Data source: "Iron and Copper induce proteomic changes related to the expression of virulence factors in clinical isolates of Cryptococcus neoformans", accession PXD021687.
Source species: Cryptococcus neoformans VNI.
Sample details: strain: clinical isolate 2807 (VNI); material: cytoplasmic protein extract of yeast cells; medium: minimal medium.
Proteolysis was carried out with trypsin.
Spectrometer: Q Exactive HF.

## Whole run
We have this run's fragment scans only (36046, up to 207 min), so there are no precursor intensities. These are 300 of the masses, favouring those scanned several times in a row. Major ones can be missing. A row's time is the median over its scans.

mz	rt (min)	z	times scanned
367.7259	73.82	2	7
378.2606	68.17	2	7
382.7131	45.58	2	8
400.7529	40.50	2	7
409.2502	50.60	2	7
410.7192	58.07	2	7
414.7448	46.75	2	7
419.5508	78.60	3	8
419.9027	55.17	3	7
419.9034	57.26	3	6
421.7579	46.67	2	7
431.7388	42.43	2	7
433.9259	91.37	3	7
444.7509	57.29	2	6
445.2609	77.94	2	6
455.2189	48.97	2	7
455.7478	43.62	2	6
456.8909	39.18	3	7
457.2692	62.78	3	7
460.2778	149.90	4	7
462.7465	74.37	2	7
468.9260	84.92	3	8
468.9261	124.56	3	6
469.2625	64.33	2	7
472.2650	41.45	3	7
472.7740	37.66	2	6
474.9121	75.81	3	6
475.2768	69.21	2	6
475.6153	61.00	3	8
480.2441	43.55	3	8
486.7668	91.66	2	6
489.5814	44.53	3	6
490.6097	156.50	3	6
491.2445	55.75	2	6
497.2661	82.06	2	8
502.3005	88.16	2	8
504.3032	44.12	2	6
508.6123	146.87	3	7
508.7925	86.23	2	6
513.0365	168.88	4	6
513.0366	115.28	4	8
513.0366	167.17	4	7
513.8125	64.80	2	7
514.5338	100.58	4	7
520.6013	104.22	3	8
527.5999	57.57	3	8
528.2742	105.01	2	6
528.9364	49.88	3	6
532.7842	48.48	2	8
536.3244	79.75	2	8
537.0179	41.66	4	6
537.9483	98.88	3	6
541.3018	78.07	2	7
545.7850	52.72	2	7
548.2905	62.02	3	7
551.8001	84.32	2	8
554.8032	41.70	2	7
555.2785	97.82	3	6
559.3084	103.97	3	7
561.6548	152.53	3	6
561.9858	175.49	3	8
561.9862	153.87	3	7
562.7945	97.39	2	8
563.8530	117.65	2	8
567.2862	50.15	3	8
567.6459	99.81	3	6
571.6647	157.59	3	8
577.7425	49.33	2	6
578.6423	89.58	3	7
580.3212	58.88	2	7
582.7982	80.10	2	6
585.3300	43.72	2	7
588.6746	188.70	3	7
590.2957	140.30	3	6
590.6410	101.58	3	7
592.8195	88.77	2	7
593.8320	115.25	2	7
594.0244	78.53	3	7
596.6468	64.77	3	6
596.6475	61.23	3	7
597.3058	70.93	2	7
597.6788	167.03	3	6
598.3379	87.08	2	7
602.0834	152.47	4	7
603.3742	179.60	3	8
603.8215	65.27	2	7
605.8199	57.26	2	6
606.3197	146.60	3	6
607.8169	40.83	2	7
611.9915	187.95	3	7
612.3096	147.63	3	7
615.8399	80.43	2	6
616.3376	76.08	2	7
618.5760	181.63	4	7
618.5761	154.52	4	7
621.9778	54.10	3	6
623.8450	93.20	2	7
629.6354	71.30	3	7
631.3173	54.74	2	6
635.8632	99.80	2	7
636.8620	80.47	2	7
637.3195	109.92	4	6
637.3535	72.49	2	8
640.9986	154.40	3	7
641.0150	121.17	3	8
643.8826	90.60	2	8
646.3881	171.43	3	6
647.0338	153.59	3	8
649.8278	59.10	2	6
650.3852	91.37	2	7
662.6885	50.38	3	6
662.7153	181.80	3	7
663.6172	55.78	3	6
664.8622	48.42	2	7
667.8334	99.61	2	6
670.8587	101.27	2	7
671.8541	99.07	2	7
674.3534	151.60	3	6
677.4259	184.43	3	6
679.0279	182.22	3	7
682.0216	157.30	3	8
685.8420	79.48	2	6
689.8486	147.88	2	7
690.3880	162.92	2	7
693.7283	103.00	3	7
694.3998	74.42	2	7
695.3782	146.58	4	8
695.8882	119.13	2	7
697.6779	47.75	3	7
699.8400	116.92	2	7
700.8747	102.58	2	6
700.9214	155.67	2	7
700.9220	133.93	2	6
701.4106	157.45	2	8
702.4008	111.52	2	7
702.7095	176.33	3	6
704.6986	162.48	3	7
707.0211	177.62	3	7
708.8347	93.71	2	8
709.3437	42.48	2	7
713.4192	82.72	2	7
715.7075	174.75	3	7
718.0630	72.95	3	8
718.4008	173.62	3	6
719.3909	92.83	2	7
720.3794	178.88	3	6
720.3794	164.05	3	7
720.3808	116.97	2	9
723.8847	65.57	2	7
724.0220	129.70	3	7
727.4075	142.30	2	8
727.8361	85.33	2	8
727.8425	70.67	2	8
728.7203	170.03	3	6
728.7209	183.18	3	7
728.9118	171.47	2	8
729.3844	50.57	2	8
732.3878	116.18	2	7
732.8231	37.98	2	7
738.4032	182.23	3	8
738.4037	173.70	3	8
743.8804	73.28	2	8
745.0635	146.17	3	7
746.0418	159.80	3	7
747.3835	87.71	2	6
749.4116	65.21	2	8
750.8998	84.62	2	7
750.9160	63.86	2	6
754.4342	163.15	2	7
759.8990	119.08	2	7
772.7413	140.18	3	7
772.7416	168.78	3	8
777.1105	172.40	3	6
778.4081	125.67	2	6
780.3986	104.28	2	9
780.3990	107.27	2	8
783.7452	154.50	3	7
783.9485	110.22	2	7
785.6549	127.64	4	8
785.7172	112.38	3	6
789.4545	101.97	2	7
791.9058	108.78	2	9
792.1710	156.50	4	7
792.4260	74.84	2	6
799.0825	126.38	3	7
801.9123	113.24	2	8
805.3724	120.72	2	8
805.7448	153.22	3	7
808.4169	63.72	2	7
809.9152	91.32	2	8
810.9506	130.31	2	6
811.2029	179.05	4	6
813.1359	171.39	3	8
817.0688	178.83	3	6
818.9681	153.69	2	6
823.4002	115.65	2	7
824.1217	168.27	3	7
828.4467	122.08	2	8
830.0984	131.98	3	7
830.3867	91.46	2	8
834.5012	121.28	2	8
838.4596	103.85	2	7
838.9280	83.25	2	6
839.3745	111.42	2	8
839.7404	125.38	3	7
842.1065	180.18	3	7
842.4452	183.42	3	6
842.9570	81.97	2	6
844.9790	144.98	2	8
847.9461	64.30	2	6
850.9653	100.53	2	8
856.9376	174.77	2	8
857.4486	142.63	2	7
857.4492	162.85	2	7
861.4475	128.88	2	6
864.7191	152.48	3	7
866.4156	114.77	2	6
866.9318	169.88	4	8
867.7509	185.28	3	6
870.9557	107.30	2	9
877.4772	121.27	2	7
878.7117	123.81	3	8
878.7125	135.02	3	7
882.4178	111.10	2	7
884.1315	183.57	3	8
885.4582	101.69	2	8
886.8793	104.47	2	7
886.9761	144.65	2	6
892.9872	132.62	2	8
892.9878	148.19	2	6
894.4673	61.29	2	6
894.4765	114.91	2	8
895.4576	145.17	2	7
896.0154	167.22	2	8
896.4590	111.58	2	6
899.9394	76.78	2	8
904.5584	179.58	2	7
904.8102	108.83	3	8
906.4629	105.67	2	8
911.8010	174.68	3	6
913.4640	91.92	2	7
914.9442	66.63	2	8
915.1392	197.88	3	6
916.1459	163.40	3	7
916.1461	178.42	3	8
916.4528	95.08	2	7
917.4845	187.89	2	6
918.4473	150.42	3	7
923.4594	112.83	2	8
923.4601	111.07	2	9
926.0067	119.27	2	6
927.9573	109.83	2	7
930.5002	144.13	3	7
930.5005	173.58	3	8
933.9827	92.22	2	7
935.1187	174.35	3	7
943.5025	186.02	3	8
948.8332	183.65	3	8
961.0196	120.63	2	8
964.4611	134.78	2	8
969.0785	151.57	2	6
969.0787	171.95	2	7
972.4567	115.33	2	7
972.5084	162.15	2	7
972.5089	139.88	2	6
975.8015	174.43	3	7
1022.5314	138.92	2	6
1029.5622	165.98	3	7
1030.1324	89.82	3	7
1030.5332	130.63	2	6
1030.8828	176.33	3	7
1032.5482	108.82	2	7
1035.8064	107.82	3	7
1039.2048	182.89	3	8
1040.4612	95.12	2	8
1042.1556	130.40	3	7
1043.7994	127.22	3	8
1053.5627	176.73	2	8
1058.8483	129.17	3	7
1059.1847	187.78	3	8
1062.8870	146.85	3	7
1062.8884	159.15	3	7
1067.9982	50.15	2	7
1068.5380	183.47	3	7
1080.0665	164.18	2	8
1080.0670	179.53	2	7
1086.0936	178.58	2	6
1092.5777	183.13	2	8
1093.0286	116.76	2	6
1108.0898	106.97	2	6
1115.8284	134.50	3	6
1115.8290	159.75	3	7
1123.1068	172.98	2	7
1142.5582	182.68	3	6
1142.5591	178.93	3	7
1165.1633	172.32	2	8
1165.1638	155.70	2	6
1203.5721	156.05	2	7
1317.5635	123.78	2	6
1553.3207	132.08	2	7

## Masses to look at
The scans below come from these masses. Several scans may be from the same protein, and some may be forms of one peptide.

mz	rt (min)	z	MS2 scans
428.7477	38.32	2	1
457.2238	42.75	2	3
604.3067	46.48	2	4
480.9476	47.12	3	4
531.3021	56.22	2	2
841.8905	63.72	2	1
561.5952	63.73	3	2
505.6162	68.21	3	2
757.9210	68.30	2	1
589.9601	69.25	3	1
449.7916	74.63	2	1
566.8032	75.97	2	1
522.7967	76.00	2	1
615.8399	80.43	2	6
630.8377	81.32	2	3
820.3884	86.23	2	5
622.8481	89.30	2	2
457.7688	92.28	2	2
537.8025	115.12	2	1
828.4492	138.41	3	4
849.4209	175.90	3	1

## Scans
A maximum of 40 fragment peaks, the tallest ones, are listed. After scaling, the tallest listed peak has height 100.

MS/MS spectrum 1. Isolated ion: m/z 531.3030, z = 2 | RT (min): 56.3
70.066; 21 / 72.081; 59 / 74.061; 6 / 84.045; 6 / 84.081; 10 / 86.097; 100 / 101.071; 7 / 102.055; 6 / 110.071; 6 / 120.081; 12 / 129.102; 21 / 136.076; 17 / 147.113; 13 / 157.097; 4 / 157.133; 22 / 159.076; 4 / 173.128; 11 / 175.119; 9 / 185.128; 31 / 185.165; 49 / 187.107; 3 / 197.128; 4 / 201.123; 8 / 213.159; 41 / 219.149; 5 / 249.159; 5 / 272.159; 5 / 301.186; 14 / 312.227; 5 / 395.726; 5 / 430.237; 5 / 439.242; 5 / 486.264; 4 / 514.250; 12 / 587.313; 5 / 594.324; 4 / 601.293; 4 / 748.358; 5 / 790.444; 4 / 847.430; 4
Peak labels: 86.097 is L/I immonium; 72.081 is V immonium; 185.128 is b2; 157.133 is a2; 70.066 is P immonium; 129.102 is y1-H2O; 147.113 is y1; 120.081 is F immonium; 84.081 is K-NH3 immonium; 101.071 is Q immonium; 84.045 is Q-NH3 immonium; 74.061 is T immonium; 430.237 is y8-H2O(2+); 272.159 is b3; 439.242 is y8(2+); 395.726 is y7(2+); 594.324 is y5; 159.076 is int(AS); 197.128 is int(PV); 790.444 is y7
Proposed peptide: IASPVQATFK (good)
From: PAP2 domain-containing protein (CNAG_00790, J9VHS5)

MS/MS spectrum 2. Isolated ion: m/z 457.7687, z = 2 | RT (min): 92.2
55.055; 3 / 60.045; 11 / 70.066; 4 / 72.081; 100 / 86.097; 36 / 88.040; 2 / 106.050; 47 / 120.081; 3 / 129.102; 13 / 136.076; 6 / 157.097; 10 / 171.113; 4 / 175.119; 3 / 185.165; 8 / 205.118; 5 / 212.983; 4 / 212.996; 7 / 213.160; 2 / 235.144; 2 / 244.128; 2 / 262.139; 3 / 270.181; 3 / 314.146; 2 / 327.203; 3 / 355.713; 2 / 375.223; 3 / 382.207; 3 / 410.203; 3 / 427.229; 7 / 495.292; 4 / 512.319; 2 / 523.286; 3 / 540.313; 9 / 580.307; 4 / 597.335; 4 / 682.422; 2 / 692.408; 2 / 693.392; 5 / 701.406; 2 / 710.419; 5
Peak labels: nothing assigned
Proposed peptide: not identified

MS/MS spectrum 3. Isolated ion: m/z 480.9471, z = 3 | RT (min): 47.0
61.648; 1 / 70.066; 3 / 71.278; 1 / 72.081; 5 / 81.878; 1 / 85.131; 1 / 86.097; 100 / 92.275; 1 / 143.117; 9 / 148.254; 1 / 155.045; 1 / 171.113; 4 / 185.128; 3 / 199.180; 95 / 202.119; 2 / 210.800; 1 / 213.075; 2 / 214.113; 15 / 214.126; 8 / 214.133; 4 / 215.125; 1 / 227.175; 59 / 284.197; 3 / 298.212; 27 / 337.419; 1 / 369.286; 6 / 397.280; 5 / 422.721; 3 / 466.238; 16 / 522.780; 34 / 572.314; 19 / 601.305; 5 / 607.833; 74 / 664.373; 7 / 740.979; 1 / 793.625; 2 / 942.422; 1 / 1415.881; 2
Peak labels: 86.097 is L/I immonium; 199.180 is a2; 607.833 is y12(2+); 227.175 is b2; 522.780 is y10(2+); 298.212 is b3; 572.314 is y11(2+); 466.238 is y9(2+); 143.117 is int(AV-CO); 664.373 is y13(2+); 369.286 is a4; 397.280 is b4; 72.081 is V immonium; 601.305 is y6; 171.113 is int(AV); 284.197 is int(LAV); 185.128 is int(LA); 70.066 is P immonium; 422.721 is y8(2+)
Proposed peptide: LLAVISSRPGQSGR (firm)
From: 40S ribosomal protein S8 (CNAG_03198, J9VXL7)

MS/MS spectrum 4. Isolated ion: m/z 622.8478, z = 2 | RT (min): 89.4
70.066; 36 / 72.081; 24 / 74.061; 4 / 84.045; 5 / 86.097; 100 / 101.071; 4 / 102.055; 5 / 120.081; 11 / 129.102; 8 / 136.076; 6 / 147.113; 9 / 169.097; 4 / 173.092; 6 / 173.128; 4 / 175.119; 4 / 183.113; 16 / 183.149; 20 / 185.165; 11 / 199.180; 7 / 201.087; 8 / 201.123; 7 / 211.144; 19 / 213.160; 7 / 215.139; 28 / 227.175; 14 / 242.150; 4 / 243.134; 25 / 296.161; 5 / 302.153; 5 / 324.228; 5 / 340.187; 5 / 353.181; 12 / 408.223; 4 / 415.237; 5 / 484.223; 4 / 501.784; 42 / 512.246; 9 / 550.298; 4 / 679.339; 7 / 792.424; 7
Peak labels: nothing assigned
Proposed peptide: no reliable match

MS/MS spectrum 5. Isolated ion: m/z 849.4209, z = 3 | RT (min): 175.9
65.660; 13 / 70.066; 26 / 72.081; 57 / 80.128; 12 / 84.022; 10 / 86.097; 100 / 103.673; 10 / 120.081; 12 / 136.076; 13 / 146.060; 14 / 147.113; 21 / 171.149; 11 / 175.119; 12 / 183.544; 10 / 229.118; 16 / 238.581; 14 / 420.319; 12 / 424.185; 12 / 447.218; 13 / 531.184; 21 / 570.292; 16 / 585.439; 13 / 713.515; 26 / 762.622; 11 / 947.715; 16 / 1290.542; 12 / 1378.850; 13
Peak labels: nothing assigned
Proposed peptide: no reliable match

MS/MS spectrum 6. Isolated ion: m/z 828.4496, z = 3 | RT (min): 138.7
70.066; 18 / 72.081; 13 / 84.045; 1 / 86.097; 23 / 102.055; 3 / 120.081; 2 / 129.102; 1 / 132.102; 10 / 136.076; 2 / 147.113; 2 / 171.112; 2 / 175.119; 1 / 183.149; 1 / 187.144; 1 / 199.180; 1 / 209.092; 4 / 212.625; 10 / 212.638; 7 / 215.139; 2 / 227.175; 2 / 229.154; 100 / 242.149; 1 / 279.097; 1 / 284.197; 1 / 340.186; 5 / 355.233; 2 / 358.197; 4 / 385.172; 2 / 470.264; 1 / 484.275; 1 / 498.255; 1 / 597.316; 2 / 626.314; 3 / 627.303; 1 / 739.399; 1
Peak labels: nothing assigned
Proposed peptide: unassigned

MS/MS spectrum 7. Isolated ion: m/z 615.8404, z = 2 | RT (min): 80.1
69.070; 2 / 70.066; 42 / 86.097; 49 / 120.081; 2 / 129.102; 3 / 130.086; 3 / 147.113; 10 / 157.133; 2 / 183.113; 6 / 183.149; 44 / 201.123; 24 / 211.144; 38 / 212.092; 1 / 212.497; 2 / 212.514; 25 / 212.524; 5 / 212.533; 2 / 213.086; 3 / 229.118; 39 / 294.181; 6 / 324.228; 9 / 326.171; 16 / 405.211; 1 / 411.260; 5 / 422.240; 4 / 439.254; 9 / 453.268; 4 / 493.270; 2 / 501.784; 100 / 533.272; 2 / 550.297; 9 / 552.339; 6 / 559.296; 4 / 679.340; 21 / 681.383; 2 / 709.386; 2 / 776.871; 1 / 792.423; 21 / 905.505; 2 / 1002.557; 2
Peak labels: 501.784 is y8(2+); 86.097 is L/I immonium; 183.149 is int(PL-CO); 70.066 is P immonium; 229.118 is b2; 211.144 is int(PL); 201.123 is a2; 792.423 is y6; 679.340 is y5; 326.171 is b3; 147.113 is y1; 439.254 is b4; 324.228 is int(PLL); 550.297 is y4; 552.339 is b5; 294.181 is y2; 411.260 is a4; 453.268 is int(PLLE); 559.296 is y9(2+); 422.240 is y3; 129.102 is y1-H2O; 130.086 is y1-NH3; 213.086 is int(DP); 905.505 is y7; 533.272 is y4-NH3; 1002.557 is y8; 493.270 is y8-NH3(2+); 120.081 is F immonium; 681.383 is b6; 709.386 is int(PLLEQQ); 405.211 is y3-NH3
Proposed peptide: IDPLLEQQFK (firm)
From: 40S ribosomal protein S8 (CNAG_03198, J9VXL7)

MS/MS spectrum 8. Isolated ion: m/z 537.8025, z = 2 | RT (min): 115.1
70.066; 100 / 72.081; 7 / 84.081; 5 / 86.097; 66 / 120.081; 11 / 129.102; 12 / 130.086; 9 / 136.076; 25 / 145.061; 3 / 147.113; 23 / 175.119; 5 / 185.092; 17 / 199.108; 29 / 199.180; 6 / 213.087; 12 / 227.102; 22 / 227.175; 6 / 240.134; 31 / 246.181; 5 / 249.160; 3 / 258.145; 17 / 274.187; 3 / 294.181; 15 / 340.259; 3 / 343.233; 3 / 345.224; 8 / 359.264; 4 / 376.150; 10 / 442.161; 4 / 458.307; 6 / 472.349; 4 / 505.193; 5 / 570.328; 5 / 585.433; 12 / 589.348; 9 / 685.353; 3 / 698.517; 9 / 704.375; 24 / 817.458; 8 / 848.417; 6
Peak labels: 86.097 is L/I immonium; 240.134 is b3-H2O; 704.375 is y6; 258.145 is b3; 589.348 is y5; 817.458 is y7; 345.224 is y3; 72.081 is V immonium; 458.307 is y4; 175.119 is y1; 274.187 is y2; 145.061 is b2
Proposed peptide: GSLLDMLAVR (firm)
From: Multifunctional tryptophan biosynthesis protein (TRP1, P27710)

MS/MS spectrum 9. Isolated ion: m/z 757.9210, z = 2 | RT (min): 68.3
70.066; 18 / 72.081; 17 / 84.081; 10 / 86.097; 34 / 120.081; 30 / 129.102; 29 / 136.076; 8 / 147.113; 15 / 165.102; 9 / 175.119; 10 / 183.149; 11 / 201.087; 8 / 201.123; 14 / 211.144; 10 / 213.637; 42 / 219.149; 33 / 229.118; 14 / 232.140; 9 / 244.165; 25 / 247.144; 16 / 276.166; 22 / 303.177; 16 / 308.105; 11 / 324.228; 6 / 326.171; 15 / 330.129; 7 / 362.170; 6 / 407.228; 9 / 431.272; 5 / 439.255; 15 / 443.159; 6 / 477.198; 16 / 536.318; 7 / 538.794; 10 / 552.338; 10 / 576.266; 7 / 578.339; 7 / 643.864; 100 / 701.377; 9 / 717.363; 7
Relative to scan 7, this peptide measures about 284.16 Da heavier. The peaks in common include that scan's b2, b3, b4 and b5. Shifted by that mass, divided by the ion's charge: scan 7's y1 to 431.272 (y4 here), y2 to 578.339 (y5 here), y8(2+) to 643.864 (y11(2+) here), y9(2+) to 701.377 (y12(2+) here).
Peak labels: 643.864 is y11(2+); 86.097 is L/I immonium; 120.081 is F immonium; 70.066 is P immonium; 303.177 is y3; 326.171 is b3; 439.255 is b4; 201.123 is a2; 229.118 is b2; 183.149 is int(PL-CO); 538.794 is y9(2+); 84.081 is K-NH3 immonium; 211.144 is int(PL); 552.338 is b5; 175.119 is y1; 232.140 is y2; 701.377 is y12(2+); 578.339 is y5; 324.228 is int(PLL); 431.272 is y4
Proposed peptide: IDPLLEQQFKAGR (firm)
From: 40S ribosomal protein S8 (CNAG_03198, J9VXL7)

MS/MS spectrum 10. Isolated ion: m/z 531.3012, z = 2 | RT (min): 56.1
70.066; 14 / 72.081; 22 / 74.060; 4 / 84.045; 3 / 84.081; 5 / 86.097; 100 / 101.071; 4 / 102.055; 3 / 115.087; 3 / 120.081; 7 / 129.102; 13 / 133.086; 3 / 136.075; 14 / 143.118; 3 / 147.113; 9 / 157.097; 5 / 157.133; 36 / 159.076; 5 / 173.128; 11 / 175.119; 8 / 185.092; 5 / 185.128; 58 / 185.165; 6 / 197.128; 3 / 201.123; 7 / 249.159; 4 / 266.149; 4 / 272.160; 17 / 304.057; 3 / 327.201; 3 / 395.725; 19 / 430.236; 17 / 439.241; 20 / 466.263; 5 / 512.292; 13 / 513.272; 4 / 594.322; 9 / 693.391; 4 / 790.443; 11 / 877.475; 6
The same precursor as scan 1 and at about the same time. The peaks in common include scan 1's b2, b3, y1, y5, y7, y7(2+) and y8(2+).
Peak labels: 86.097 is L/I immonium; 185.128 is b2; 157.133 is a2; 72.081 is V immonium; 439.241 is y8(2+); 395.725 is y7(2+); 430.236 is y8-H2O(2+); 272.160 is b3; 70.066 is P immonium; 129.102 is y1-H2O; 790.443 is y7; 594.322 is y5; 147.113 is y1; 120.081 is F immonium; 877.475 is y8; 84.081 is K-NH3 immonium; 185.092 is int(SP); 159.076 is int(AS); 157.097 is int(SP-CO); 466.263 is y4; 101.071 is Q immonium; 74.060 is T immonium; 693.391 is y6; 84.045 is Q-NH3 immonium; 197.128 is int(PV)
Proposed peptide: IASPVQATFK (firm)
From: PAP2 domain-containing protein (CNAG_00790, J9VHS5)

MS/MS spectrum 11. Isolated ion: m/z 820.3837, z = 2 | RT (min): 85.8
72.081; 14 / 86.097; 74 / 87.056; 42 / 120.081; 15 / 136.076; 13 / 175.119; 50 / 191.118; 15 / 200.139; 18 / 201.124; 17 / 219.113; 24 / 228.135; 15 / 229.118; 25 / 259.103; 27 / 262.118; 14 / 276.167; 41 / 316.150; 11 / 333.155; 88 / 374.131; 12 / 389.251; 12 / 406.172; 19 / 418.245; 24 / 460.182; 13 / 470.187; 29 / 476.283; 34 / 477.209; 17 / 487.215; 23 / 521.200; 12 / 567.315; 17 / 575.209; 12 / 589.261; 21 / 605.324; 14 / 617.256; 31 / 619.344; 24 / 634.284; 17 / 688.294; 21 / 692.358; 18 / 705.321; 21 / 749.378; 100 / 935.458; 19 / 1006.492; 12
Peak labels: 749.378 is y7; 333.155 is int(NFA); 86.097 is L/I immonium; 175.119 is y1; 87.056 is N immonium; 276.167 is y2; 476.283 is y4; 617.256 is b6-NH3; 470.187 is b5-NH3; 259.103 is int(SGN); 229.118 is b2; 219.113 is int(FA); 487.215 is b5; 705.321 is b7; 688.294 is b7-NH3; 935.458 is y8; 406.172 is int(SGNF); 692.358 is y6; 634.284 is b6; 201.124 is a2; 120.081 is F immonium; 191.118 is int(FA-CO); 605.324 is y5; 262.118 is int(NF); 460.182 is int(WGSE); 374.131 is int(DSGN); 389.251 is y3; 1006.492 is y9; 316.150 is b3
Proposed peptide: LDSGNFAWGSESITR (good)
From: 40S ribosomal protein S8 (CNAG_03198, J9VXL7)

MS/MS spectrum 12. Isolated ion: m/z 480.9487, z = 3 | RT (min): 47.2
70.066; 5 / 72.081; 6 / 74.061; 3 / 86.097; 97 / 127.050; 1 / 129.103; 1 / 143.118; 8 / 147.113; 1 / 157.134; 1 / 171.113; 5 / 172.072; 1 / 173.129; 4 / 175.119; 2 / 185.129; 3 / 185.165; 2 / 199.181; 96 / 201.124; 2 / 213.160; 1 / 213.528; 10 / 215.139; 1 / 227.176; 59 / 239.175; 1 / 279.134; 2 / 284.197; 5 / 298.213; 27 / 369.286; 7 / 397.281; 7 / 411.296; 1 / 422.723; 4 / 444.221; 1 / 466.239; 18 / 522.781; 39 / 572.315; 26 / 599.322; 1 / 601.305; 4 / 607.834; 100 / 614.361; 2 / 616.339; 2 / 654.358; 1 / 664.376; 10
Same precursor as scan 3 and at about the same time. Recurring here: that scan's b4, y6, y8(2+), y9(2+), y10(2+), y11(2+), y12(2+) and y13(2+).
Peak labels: 607.834 is y12(2+); 86.097 is L/I immonium; 199.181 is a2; 227.176 is b2; 522.781 is y10(2+); 298.213 is b3; 572.315 is y11(2+); 466.239 is y9(2+); 664.376 is y13(2+); 143.118 is int(AV-CO); 369.286 is a4; 397.281 is b4; 72.081 is V immonium; 171.113 is int(AV); 284.197 is int(LAV); 70.066 is P immonium; 601.305 is y6; 422.723 is y8(2+); 173.129 is int(IS-CO); 185.129 is int(LA); 201.124 is int(IS); 175.119 is y1; 185.165 is int(VI-CO); 599.322 is y12-NH3(2+); 213.160 is int(VI); 157.134 is int(LA-CO)
Proposed peptide: LLAVISSRPGQSGR (firm)
From: 40S ribosomal protein S8 (CNAG_03198, J9VXL7)

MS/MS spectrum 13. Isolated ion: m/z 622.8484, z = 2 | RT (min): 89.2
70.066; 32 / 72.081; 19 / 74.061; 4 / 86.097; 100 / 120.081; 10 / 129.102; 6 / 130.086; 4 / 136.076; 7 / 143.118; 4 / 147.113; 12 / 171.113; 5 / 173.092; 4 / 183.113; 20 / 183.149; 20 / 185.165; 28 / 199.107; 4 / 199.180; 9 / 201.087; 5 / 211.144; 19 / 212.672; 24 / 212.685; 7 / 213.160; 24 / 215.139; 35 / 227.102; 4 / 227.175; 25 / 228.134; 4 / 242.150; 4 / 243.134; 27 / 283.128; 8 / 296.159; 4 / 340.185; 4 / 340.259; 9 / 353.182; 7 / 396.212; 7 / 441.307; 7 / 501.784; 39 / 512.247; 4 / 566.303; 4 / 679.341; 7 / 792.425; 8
Peak labels: nothing assigned
Proposed peptide: no confident match

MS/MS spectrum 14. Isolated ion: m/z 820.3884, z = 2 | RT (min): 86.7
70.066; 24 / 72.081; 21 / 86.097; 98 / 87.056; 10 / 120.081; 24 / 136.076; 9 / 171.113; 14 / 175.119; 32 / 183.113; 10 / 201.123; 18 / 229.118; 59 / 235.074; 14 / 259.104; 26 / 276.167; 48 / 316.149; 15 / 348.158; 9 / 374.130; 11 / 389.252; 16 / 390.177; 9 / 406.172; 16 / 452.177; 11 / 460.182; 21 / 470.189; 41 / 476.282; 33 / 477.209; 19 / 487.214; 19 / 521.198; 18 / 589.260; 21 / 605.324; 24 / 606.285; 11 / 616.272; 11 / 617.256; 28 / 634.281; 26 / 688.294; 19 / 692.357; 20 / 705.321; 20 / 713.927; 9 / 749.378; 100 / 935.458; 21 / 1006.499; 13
Same precursor as scan 11. Shared peaks include that scan's y2, y3, y4, y5, y6, y7, y8 and y9.
Peak labels: 749.378 is y7; 86.097 is L/I immonium; 229.118 is b2; 276.167 is y2; 470.189 is b5-NH3; 476.282 is y4; 175.119 is y1; 617.256 is b6-NH3; 634.281 is b6; 259.104 is int(SGN); 120.081 is F immonium; 605.324 is y5; 460.182 is int(WGSE); 935.458 is y8; 692.357 is y6; 705.321 is b7; 487.214 is b5; 688.294 is b7-NH3; 201.123 is a2; 389.252 is y3; 406.172 is int(SGNF); 316.149 is b3; 1006.499 is y9; 374.130 is int(DSGN); 606.285 is a6; 616.272 is b6-H2O; 87.056 is N immonium; 390.177 is int(GNFA)
Proposed peptide: LDSGNFAWGSESITR (firm)
From: 40S ribosomal protein S8 (CNAG_03198, J9VXL7)

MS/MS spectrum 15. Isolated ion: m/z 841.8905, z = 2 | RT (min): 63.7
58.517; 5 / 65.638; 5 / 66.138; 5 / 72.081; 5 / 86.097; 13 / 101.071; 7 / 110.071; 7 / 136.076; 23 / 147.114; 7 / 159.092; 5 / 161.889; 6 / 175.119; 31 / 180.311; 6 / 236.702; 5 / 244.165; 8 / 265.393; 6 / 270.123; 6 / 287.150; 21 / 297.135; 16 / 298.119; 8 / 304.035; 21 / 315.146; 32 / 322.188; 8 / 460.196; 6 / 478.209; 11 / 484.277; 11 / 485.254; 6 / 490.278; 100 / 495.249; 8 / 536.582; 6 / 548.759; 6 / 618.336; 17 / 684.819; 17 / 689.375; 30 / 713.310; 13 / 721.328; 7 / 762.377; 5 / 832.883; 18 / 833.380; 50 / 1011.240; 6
Peak labels: 490.278 is y4; 833.380 is p-NH3(2+); 315.146 is b2; 175.119 is y1; 689.375 is y6; 136.076 is Y immonium; 287.150 is a2; 832.883 is p-H2O(2+); 684.819 is y11(2+); 618.336 is y5; 297.135 is b2-H2O; 478.209 is b3; 298.119 is b2-NH3; 322.188 is y2; 495.249 is y8(2+); 110.071 is H immonium; 101.071 is a1; 460.196 is b3-H2O; 159.092 is W immonium
Proposed peptide: QWYESHYAQPAFR (firm)
From: 40S ribosomal protein S8 (CNAG_03198, J9VXL7)

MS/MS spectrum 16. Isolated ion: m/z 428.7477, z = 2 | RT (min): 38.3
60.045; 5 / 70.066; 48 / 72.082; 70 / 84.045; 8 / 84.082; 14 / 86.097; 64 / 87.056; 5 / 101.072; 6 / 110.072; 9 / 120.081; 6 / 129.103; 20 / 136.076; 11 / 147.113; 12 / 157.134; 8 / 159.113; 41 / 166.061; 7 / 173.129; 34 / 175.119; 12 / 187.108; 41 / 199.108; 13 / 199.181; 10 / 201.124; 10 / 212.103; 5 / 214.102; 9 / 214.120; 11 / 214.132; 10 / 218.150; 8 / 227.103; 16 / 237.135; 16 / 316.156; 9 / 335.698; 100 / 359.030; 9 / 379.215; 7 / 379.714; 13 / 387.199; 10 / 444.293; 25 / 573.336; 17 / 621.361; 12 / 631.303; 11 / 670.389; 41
Peak labels: 335.698 is y6(2+); 72.082 is V immonium; 86.097 is L/I immonium; 70.066 is P immonium; 670.389 is y6; 159.113 is a2; 187.108 is b2; 444.293 is y4; 573.336 is y5; 227.103 is int(PE); 199.108 is int(PE-CO); 175.119 is y1; 84.045 is E-H2O immonium; 379.215 is y7(2+); 60.045 is S immonium
Proposed peptide: VSPEGIVR (firm)
From: Multifunctional tryptophan biosynthesis protein (TRP1, P27710)

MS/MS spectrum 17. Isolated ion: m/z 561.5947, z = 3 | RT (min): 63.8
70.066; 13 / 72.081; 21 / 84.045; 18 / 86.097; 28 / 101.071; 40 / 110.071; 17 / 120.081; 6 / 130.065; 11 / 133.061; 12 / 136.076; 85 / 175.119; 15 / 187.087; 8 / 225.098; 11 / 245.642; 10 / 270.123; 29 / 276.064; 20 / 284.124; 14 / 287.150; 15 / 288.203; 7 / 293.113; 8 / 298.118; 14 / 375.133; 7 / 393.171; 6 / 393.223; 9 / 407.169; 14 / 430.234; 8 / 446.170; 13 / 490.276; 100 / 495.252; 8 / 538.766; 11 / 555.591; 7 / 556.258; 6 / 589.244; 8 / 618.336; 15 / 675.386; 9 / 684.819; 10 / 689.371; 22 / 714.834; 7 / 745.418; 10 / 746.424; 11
Same neutral mass as scan 15, in a different charge state and at about the same time. Shared peaks include that scan's y1, y4, y5, y6, y8(2+) and y11(2+).
Peak labels: 490.276 is y4; 136.076 is Y immonium; 101.071 is a1; 689.371 is y6; 84.045 is E-H2O immonium; 110.071 is H immonium; 618.336 is y5; 287.150 is a2; 175.119 is y1; 298.118 is b2-NH3; 407.169 is b6-H2O(2+); 70.066 is P immonium; 538.766 is y9(2+); 225.098 is int(SH); 684.819 is y11(2+); 245.642 is y4(2+); 393.223 is y3; 589.244 is b4-H2O; 293.113 is int(YE); 495.252 is y8(2+); 555.591 is p-H2O(3+); 120.081 is F immonium
Proposed peptide: QWYESHYAQPAFR (firm)
From: 40S ribosomal protein S8 (CNAG_03198, J9VXL7)

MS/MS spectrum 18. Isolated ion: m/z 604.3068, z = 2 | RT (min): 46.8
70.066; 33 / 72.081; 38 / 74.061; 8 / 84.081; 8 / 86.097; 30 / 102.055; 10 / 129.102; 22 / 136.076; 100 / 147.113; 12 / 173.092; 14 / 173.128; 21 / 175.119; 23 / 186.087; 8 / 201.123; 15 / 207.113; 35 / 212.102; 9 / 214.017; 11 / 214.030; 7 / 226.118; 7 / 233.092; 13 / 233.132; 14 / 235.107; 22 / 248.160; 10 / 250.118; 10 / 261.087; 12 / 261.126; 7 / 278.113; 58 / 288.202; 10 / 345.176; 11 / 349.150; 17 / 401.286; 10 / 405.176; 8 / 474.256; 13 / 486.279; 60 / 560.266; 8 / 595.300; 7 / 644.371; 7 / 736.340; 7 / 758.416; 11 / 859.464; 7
Peak labels: 136.076 is Y immonium; 278.113 is b2; 86.097 is L/I immonium; 175.119 is y1; 349.150 is b3; 173.092 is int(AT); 261.087 is b2-NH3; 758.416 is y6; 401.286 is y3; 288.202 is y2; 102.055 is E immonium; 250.118 is a2; 186.087 is int(NA); 74.061 is T immonium; 644.371 is y5; 859.464 is y7; 595.300 is p-H2O(2+)
Proposed peptide: YNATNNELLR (firm)
From: 40S ribosomal protein S8 (CNAG_03198, J9VXL7)

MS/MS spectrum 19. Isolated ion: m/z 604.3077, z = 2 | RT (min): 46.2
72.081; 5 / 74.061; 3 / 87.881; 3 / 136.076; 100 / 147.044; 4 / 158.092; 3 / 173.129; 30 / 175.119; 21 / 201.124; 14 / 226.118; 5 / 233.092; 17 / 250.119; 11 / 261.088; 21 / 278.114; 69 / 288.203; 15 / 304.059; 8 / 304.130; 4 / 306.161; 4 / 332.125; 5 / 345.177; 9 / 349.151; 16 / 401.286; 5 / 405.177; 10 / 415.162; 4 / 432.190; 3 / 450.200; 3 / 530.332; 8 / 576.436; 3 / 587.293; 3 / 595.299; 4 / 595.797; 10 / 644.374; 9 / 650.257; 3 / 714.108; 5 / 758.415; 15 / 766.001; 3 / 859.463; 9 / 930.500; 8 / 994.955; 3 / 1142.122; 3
Same precursor as scan 18. Recurring here: scan 18's b2, b3, y1, y2, y3, y5, y6 and y7.
Peak labels: 136.076 is Y immonium; 278.114 is b2; 261.088 is b2-NH3; 175.119 is y1; 349.151 is b3; 758.415 is y6; 288.203 is y2; 250.119 is a2; 595.797 is p-NH3(2+); 859.463 is y7; 644.374 is y5; 530.332 is y4; 930.500 is y8; 401.286 is y3; 332.125 is b3-NH3; 595.299 is p-H2O(2+); 450.200 is b4; 432.190 is b4-H2O; 158.092 is y1-NH3; 74.061 is T immonium
Proposed peptide: YNATNNELLR (firm)
From: 40S ribosomal protein S8 (CNAG_03198, J9VXL7)

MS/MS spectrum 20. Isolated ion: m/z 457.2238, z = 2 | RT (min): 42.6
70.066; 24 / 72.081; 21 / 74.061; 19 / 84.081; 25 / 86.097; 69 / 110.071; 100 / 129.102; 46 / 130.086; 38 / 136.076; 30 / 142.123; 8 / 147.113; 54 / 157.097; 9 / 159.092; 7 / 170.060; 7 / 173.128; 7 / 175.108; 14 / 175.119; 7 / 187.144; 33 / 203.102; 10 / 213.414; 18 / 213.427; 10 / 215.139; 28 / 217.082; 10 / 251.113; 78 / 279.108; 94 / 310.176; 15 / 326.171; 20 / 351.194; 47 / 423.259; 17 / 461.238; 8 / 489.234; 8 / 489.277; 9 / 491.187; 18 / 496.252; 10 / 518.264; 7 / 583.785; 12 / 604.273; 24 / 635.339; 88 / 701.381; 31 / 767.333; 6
Peak labels: 86.097 is L/I immonium; 147.113 is y1; 129.102 is y1-H2O; 130.086 is y1-NH3; 136.076 is Y immonium; 84.081 is K-NH3 immonium; 604.273 is b5; 491.187 is b4; 423.259 is y3; 310.176 is y2; 767.333 is b6
Proposed peptide: FNDNLYK (speculative)
From: Transformation/transcription domain-associated protein (CNAG_07377, J9VJH2), if the peptide is right

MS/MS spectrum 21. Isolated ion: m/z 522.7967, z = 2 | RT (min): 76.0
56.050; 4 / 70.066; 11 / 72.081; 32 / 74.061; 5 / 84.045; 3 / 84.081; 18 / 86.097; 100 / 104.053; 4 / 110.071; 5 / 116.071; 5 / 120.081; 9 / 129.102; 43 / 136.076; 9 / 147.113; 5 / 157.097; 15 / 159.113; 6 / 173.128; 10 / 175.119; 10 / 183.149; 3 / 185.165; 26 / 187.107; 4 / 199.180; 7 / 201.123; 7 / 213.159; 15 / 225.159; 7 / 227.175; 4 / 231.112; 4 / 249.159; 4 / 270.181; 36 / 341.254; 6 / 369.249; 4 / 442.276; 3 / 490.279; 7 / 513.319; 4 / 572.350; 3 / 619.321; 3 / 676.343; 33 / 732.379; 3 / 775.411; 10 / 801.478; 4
Peak labels: 86.097 is L/I immonium; 129.102 is a2; 270.181 is b3; 676.343 is y6; 72.081 is V immonium; 185.165 is int(VL-CO); 157.097 is b2; 213.159 is int(VL); 175.119 is y1; 775.411 is y7; 490.279 is y4; 341.254 is a4; 104.053 is M immonium; 369.249 is b4; 84.045 is E-H2O immonium; 619.321 is y5
Proposed peptide: GVLVGEALMR (firm)
From: Multifunctional tryptophan biosynthesis protein (TRP1, P27710)

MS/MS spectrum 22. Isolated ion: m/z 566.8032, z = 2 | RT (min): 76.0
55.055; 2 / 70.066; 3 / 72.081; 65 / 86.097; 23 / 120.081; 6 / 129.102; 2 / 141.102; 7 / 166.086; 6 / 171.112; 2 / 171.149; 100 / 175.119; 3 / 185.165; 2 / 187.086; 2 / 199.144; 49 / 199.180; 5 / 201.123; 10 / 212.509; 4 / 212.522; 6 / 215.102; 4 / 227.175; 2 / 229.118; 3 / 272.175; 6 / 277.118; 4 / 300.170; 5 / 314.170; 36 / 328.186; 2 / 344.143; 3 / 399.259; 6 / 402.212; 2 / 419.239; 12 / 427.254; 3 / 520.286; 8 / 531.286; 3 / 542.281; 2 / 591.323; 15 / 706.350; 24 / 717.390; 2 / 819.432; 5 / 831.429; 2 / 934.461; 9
Peak labels: 171.149 is a2; 72.081 is V immonium; 199.144 is b2; 314.170 is b3; 706.350 is y6; 86.097 is L/I immonium; 591.323 is y5; 419.239 is y3; 201.123 is int(DI-CO); 934.461 is y8; 520.286 is y4; 399.259 is a4; 120.081 is F immonium; 819.432 is y7; 215.102 is int(VD); 229.118 is int(DI); 70.066 is P immonium; 175.119 is y1; 427.254 is b4; 344.143 is int(DID); 402.212 is y3-NH3; 328.186 is int(VDI); 542.281 is b5
Proposed peptide: VVDIDATPFR (firm)
From: 40S ribosomal protein S8 (CNAG_03198, J9VXL7)

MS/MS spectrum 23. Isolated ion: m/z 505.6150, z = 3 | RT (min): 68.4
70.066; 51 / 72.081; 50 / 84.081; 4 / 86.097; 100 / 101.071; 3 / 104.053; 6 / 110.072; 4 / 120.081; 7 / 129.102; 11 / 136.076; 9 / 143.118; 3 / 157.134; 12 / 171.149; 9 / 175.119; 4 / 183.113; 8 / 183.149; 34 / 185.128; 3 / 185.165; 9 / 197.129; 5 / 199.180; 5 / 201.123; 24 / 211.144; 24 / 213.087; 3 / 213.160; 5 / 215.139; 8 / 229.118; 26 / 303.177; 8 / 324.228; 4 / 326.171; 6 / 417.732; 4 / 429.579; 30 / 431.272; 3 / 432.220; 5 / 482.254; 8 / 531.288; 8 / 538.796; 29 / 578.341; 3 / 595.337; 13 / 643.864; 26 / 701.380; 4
Same neutral mass as scan 9, in a different charge state and at about the same time. Recurring here: that scan's b3, y1, y3, y4, y5, y9(2+), y11(2+) and y12(2+).
Peak labels: 86.097 is L/I immonium; 70.066 is P immonium; 183.149 is int(PL-CO); 429.579 is y11(3+); 538.796 is y9(2+); 643.864 is y11(2+); 229.118 is b2; 201.123 is a2; 211.144 is int(PL); 595.337 is y10(2+); 303.177 is y3; 482.254 is y8(2+); 120.081 is F immonium; 326.171 is b3; 417.732 is y7(2+); 175.119 is y1; 84.081 is K-NH3 immonium; 324.228 is int(PLL); 701.380 is y12(2+); 101.071 is Q immonium; 431.272 is y4; 213.087 is int(DP); 578.341 is y5
Proposed peptide: IDPLLEQQFKAGR (firm)
From: 40S ribosomal protein S8 (CNAG_03198, J9VXL7)

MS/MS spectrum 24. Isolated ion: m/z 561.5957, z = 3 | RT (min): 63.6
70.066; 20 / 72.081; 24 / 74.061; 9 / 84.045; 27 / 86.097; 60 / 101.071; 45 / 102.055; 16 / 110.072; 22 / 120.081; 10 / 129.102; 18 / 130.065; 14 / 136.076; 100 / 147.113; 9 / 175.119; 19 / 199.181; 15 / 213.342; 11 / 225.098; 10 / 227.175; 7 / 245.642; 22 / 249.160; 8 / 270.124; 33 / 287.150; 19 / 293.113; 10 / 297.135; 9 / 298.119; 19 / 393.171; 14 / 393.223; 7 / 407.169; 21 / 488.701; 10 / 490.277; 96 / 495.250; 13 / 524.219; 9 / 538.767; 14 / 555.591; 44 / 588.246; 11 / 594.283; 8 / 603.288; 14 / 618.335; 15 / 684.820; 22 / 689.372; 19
Same neutral mass as scan 15, at another charge and at about the same time. Shared peaks include that scan's y1, y4, y5, y6, y8(2+) and y11(2+).
Peak labels: 136.076 is Y immonium; 490.277 is y4; 101.071 is a1; 555.591 is p-H2O(3+); 84.045 is E-H2O immonium; 110.072 is H immonium; 684.820 is y11(2+); 245.642 is y4(2+); 407.169 is b6-H2O(2+); 70.066 is P immonium; 689.372 is y6; 175.119 is y1; 287.150 is a2; 298.119 is b2-NH3; 102.055 is E immonium; 618.335 is y5; 603.288 is y10(2+); 538.767 is y9(2+); 495.250 is y8(2+); 588.246 is b9-H2O(2+); 120.081 is F immonium; 488.701 is b7-H2O(2+); 293.113 is int(YE); 225.098 is int(SH); 524.219 is b8-H2O(2+); 297.135 is b2-H2O; 594.283 is y10-H2O(2+); 393.223 is y3
Proposed peptide: QWYESHYAQPAFR (firm)
From: 40S ribosomal protein S8 (CNAG_03198, J9VXL7)

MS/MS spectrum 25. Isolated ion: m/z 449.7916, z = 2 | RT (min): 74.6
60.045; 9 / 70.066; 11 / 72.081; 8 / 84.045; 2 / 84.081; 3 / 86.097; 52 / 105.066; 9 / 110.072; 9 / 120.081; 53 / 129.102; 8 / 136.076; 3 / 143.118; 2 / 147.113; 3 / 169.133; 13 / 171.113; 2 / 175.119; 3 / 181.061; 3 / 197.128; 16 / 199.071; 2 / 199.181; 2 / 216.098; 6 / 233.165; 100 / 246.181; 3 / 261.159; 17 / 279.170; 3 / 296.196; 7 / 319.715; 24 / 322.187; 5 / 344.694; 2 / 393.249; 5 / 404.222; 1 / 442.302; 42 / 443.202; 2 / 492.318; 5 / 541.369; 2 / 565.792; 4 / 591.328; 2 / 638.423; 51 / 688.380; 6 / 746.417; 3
Peak labels: 233.165 is a2; 120.081 is F immonium; 86.097 is L/I immonium; 638.423 is y6; 442.302 is y4; 319.715 is y6(2+); 261.159 is b2; 197.128 is int(PV); 169.133 is int(PV-CO); 70.066 is P immonium; 129.102 is y1-H2O; 72.081 is V immonium; 296.196 is int(VPV); 492.318 is int(PVPVV); 393.249 is int(PVPV); 147.113 is y1; 246.181 is y2; 84.081 is K-NH3 immonium; 541.369 is y5
Proposed peptide: FIPVPVVK (firm)
From: Multifunctional tryptophan biosynthesis protein (TRP1, P27710)

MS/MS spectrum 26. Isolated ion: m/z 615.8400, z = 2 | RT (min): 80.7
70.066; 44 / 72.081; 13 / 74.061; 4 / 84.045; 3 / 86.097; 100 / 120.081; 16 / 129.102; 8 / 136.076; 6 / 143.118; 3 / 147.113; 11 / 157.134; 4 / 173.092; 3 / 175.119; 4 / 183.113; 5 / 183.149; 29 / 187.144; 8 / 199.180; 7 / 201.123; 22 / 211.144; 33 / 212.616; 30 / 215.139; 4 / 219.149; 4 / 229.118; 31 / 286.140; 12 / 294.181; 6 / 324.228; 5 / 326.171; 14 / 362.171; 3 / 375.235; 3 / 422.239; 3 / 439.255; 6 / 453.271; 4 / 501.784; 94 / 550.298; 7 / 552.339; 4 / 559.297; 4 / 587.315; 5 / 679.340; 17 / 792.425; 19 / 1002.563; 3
Same precursor as scan 7. Shared peaks include that scan's y2, y3, y4, y5, y6, y8, y8(2+) and y9(2+).
Peak labels: 86.097 is L/I immonium; 501.784 is y8(2+); 70.066 is P immonium; 211.144 is int(PL); 229.118 is b2; 183.149 is int(PL-CO); 201.123 is a2; 792.425 is y6; 679.340 is y5; 120.081 is F immonium; 326.171 is b3; 147.113 is y1; 129.102 is y1-H2O; 550.298 is y4; 439.255 is b4; 294.181 is y2; 324.228 is int(PLL); 552.339 is b5; 453.271 is int(PLLE); 559.297 is y9(2+); 1002.563 is y8; 84.045 is E-H2O immonium; 422.239 is y3
Proposed peptide: IDPLLEQQFK (firm)
From: 40S ribosomal protein S8 (CNAG_03198, J9VXL7)

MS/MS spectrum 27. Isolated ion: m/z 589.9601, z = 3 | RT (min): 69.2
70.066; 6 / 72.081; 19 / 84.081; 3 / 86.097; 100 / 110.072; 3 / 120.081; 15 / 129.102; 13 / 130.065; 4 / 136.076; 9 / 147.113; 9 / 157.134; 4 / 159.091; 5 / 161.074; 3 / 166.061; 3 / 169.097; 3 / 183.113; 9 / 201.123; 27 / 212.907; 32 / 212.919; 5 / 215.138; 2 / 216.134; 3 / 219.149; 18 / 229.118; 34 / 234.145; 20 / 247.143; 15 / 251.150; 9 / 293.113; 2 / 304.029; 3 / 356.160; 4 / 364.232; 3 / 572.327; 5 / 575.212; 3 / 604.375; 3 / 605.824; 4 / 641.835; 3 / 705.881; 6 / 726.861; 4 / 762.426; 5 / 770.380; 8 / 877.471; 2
Relative to scan 14, the neutral mass is about 128.10 Da heavier. Shared peaks include that scan's b2. Shifted by that mass: that scan's y4 to 604.375 (y5 here), y7 to 877.471 (y8 here).
Peak labels: 86.097 is L/I immonium; 229.118 is b2; 201.123 is a2; 120.081 is F immonium; 129.102 is y1-H2O; 147.113 is y1; 770.380 is y14(2+); 159.091 is W immonium; 726.861 is y13(2+); 84.081 is K-NH3 immonium; 604.375 is y5; 215.138 is int(IT); 877.471 is y8
Proposed peptide: LDSGNFAWGSESITRK (good)
From: 40S ribosomal protein S8 (CNAG_03198, J9VXL7)

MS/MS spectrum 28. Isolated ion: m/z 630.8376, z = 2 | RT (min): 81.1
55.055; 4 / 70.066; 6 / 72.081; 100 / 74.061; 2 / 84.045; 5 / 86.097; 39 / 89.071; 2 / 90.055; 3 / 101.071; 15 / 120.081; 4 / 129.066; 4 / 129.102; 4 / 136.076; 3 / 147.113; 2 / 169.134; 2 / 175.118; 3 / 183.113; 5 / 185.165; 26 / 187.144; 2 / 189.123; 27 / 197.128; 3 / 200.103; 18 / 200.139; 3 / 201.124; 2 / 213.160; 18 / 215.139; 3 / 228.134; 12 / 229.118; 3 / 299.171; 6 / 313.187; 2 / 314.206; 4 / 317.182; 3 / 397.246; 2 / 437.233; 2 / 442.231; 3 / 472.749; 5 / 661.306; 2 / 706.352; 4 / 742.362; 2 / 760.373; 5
Against scan 22, this peptide measures about 128.07 Da heavier. Shared peaks include that scan's y1 and y6. Moved by the same mass: scan 22's b3 to 442.231 (b5 here).
Peak labels: 72.081 is V immonium; 86.097 is L/I immonium; 101.071 is a2; 228.134 is b3; 70.066 is P immonium; 706.352 is y6; 129.066 is b2; 120.081 is F immonium; 229.118 is int(DI); 175.118 is y1; 442.231 is b5; 200.139 is a3; 201.124 is int(DI-CO); 74.061 is T immonium
Proposed peptide: GAVVDIDATPFR (good)
From: 40S ribosomal protein S8 (CNAG_03198, J9VXL7)

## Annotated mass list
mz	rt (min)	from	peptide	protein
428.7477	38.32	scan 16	VSPEGIVR	TRP1
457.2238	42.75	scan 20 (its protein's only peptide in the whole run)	FNDNLYK (only a guess)	Transformation/transcription domain-associated protein (J9VJH2), if the peptide is right (rests on one peptide)
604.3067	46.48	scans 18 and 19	YNATNNELLR	40S ribosomal protein S8 (J9VXL7)
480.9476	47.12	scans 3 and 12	LLAVISSRPGQSGR	40S ribosomal protein S8 (J9VXL7)
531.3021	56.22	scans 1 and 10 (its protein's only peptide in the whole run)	IASPVQATFK	PAP2 domain-containing protein (J9VHS5) (rests on one peptide)
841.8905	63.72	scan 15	QWYESHYAQPAFR	40S ribosomal protein S8 (J9VXL7)
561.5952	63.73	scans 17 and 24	QWYESHYAQPAFR	40S ribosomal protein S8 (J9VXL7)
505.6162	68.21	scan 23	IDPLLEQQFKAGR	40S ribosomal protein S8 (J9VXL7)
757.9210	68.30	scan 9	IDPLLEQQFKAGR	40S ribosomal protein S8 (J9VXL7)
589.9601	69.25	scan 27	LDSGNFAWGSESITRK	40S ribosomal protein S8 (J9VXL7)
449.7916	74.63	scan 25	FIPVPVVK	TRP1
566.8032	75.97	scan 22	VVDIDATPFR	40S ribosomal protein S8 (J9VXL7)
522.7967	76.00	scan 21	GVLVGEALMR	TRP1
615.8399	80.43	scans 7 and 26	IDPLLEQQFK	40S ribosomal protein S8 (J9VXL7)
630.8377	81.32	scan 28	GAVVDIDATPFR	40S ribosomal protein S8 (J9VXL7)
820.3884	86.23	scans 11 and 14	LDSGNFAWGSESITR	40S ribosomal protein S8 (J9VXL7)
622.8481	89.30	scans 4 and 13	no label	-
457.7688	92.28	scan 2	no label	-
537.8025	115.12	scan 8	GSLLDMLAVR	TRP1
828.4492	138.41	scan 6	no label	-
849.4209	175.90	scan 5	no label	-

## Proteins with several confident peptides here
- Scans 3, 7, 9, 11, 12, 14, 15, 17, 18, 19, 22, 23, 24, 26, 27 and 28: 9 peptides of 40S ribosomal protein S8 (CNAG_03198, J9VXL7). These scans cover residues 61-76, 84-93, 100-124 and 155-181 of its 208 residues.
- Scans 8, 16, 21 and 25: 4 peptides of Multifunctional tryptophan biosynthesis protein (TRP1, P27710). These scans cover residues 330-339, 474-483, 629-636 and 640-647 of its 752 residues.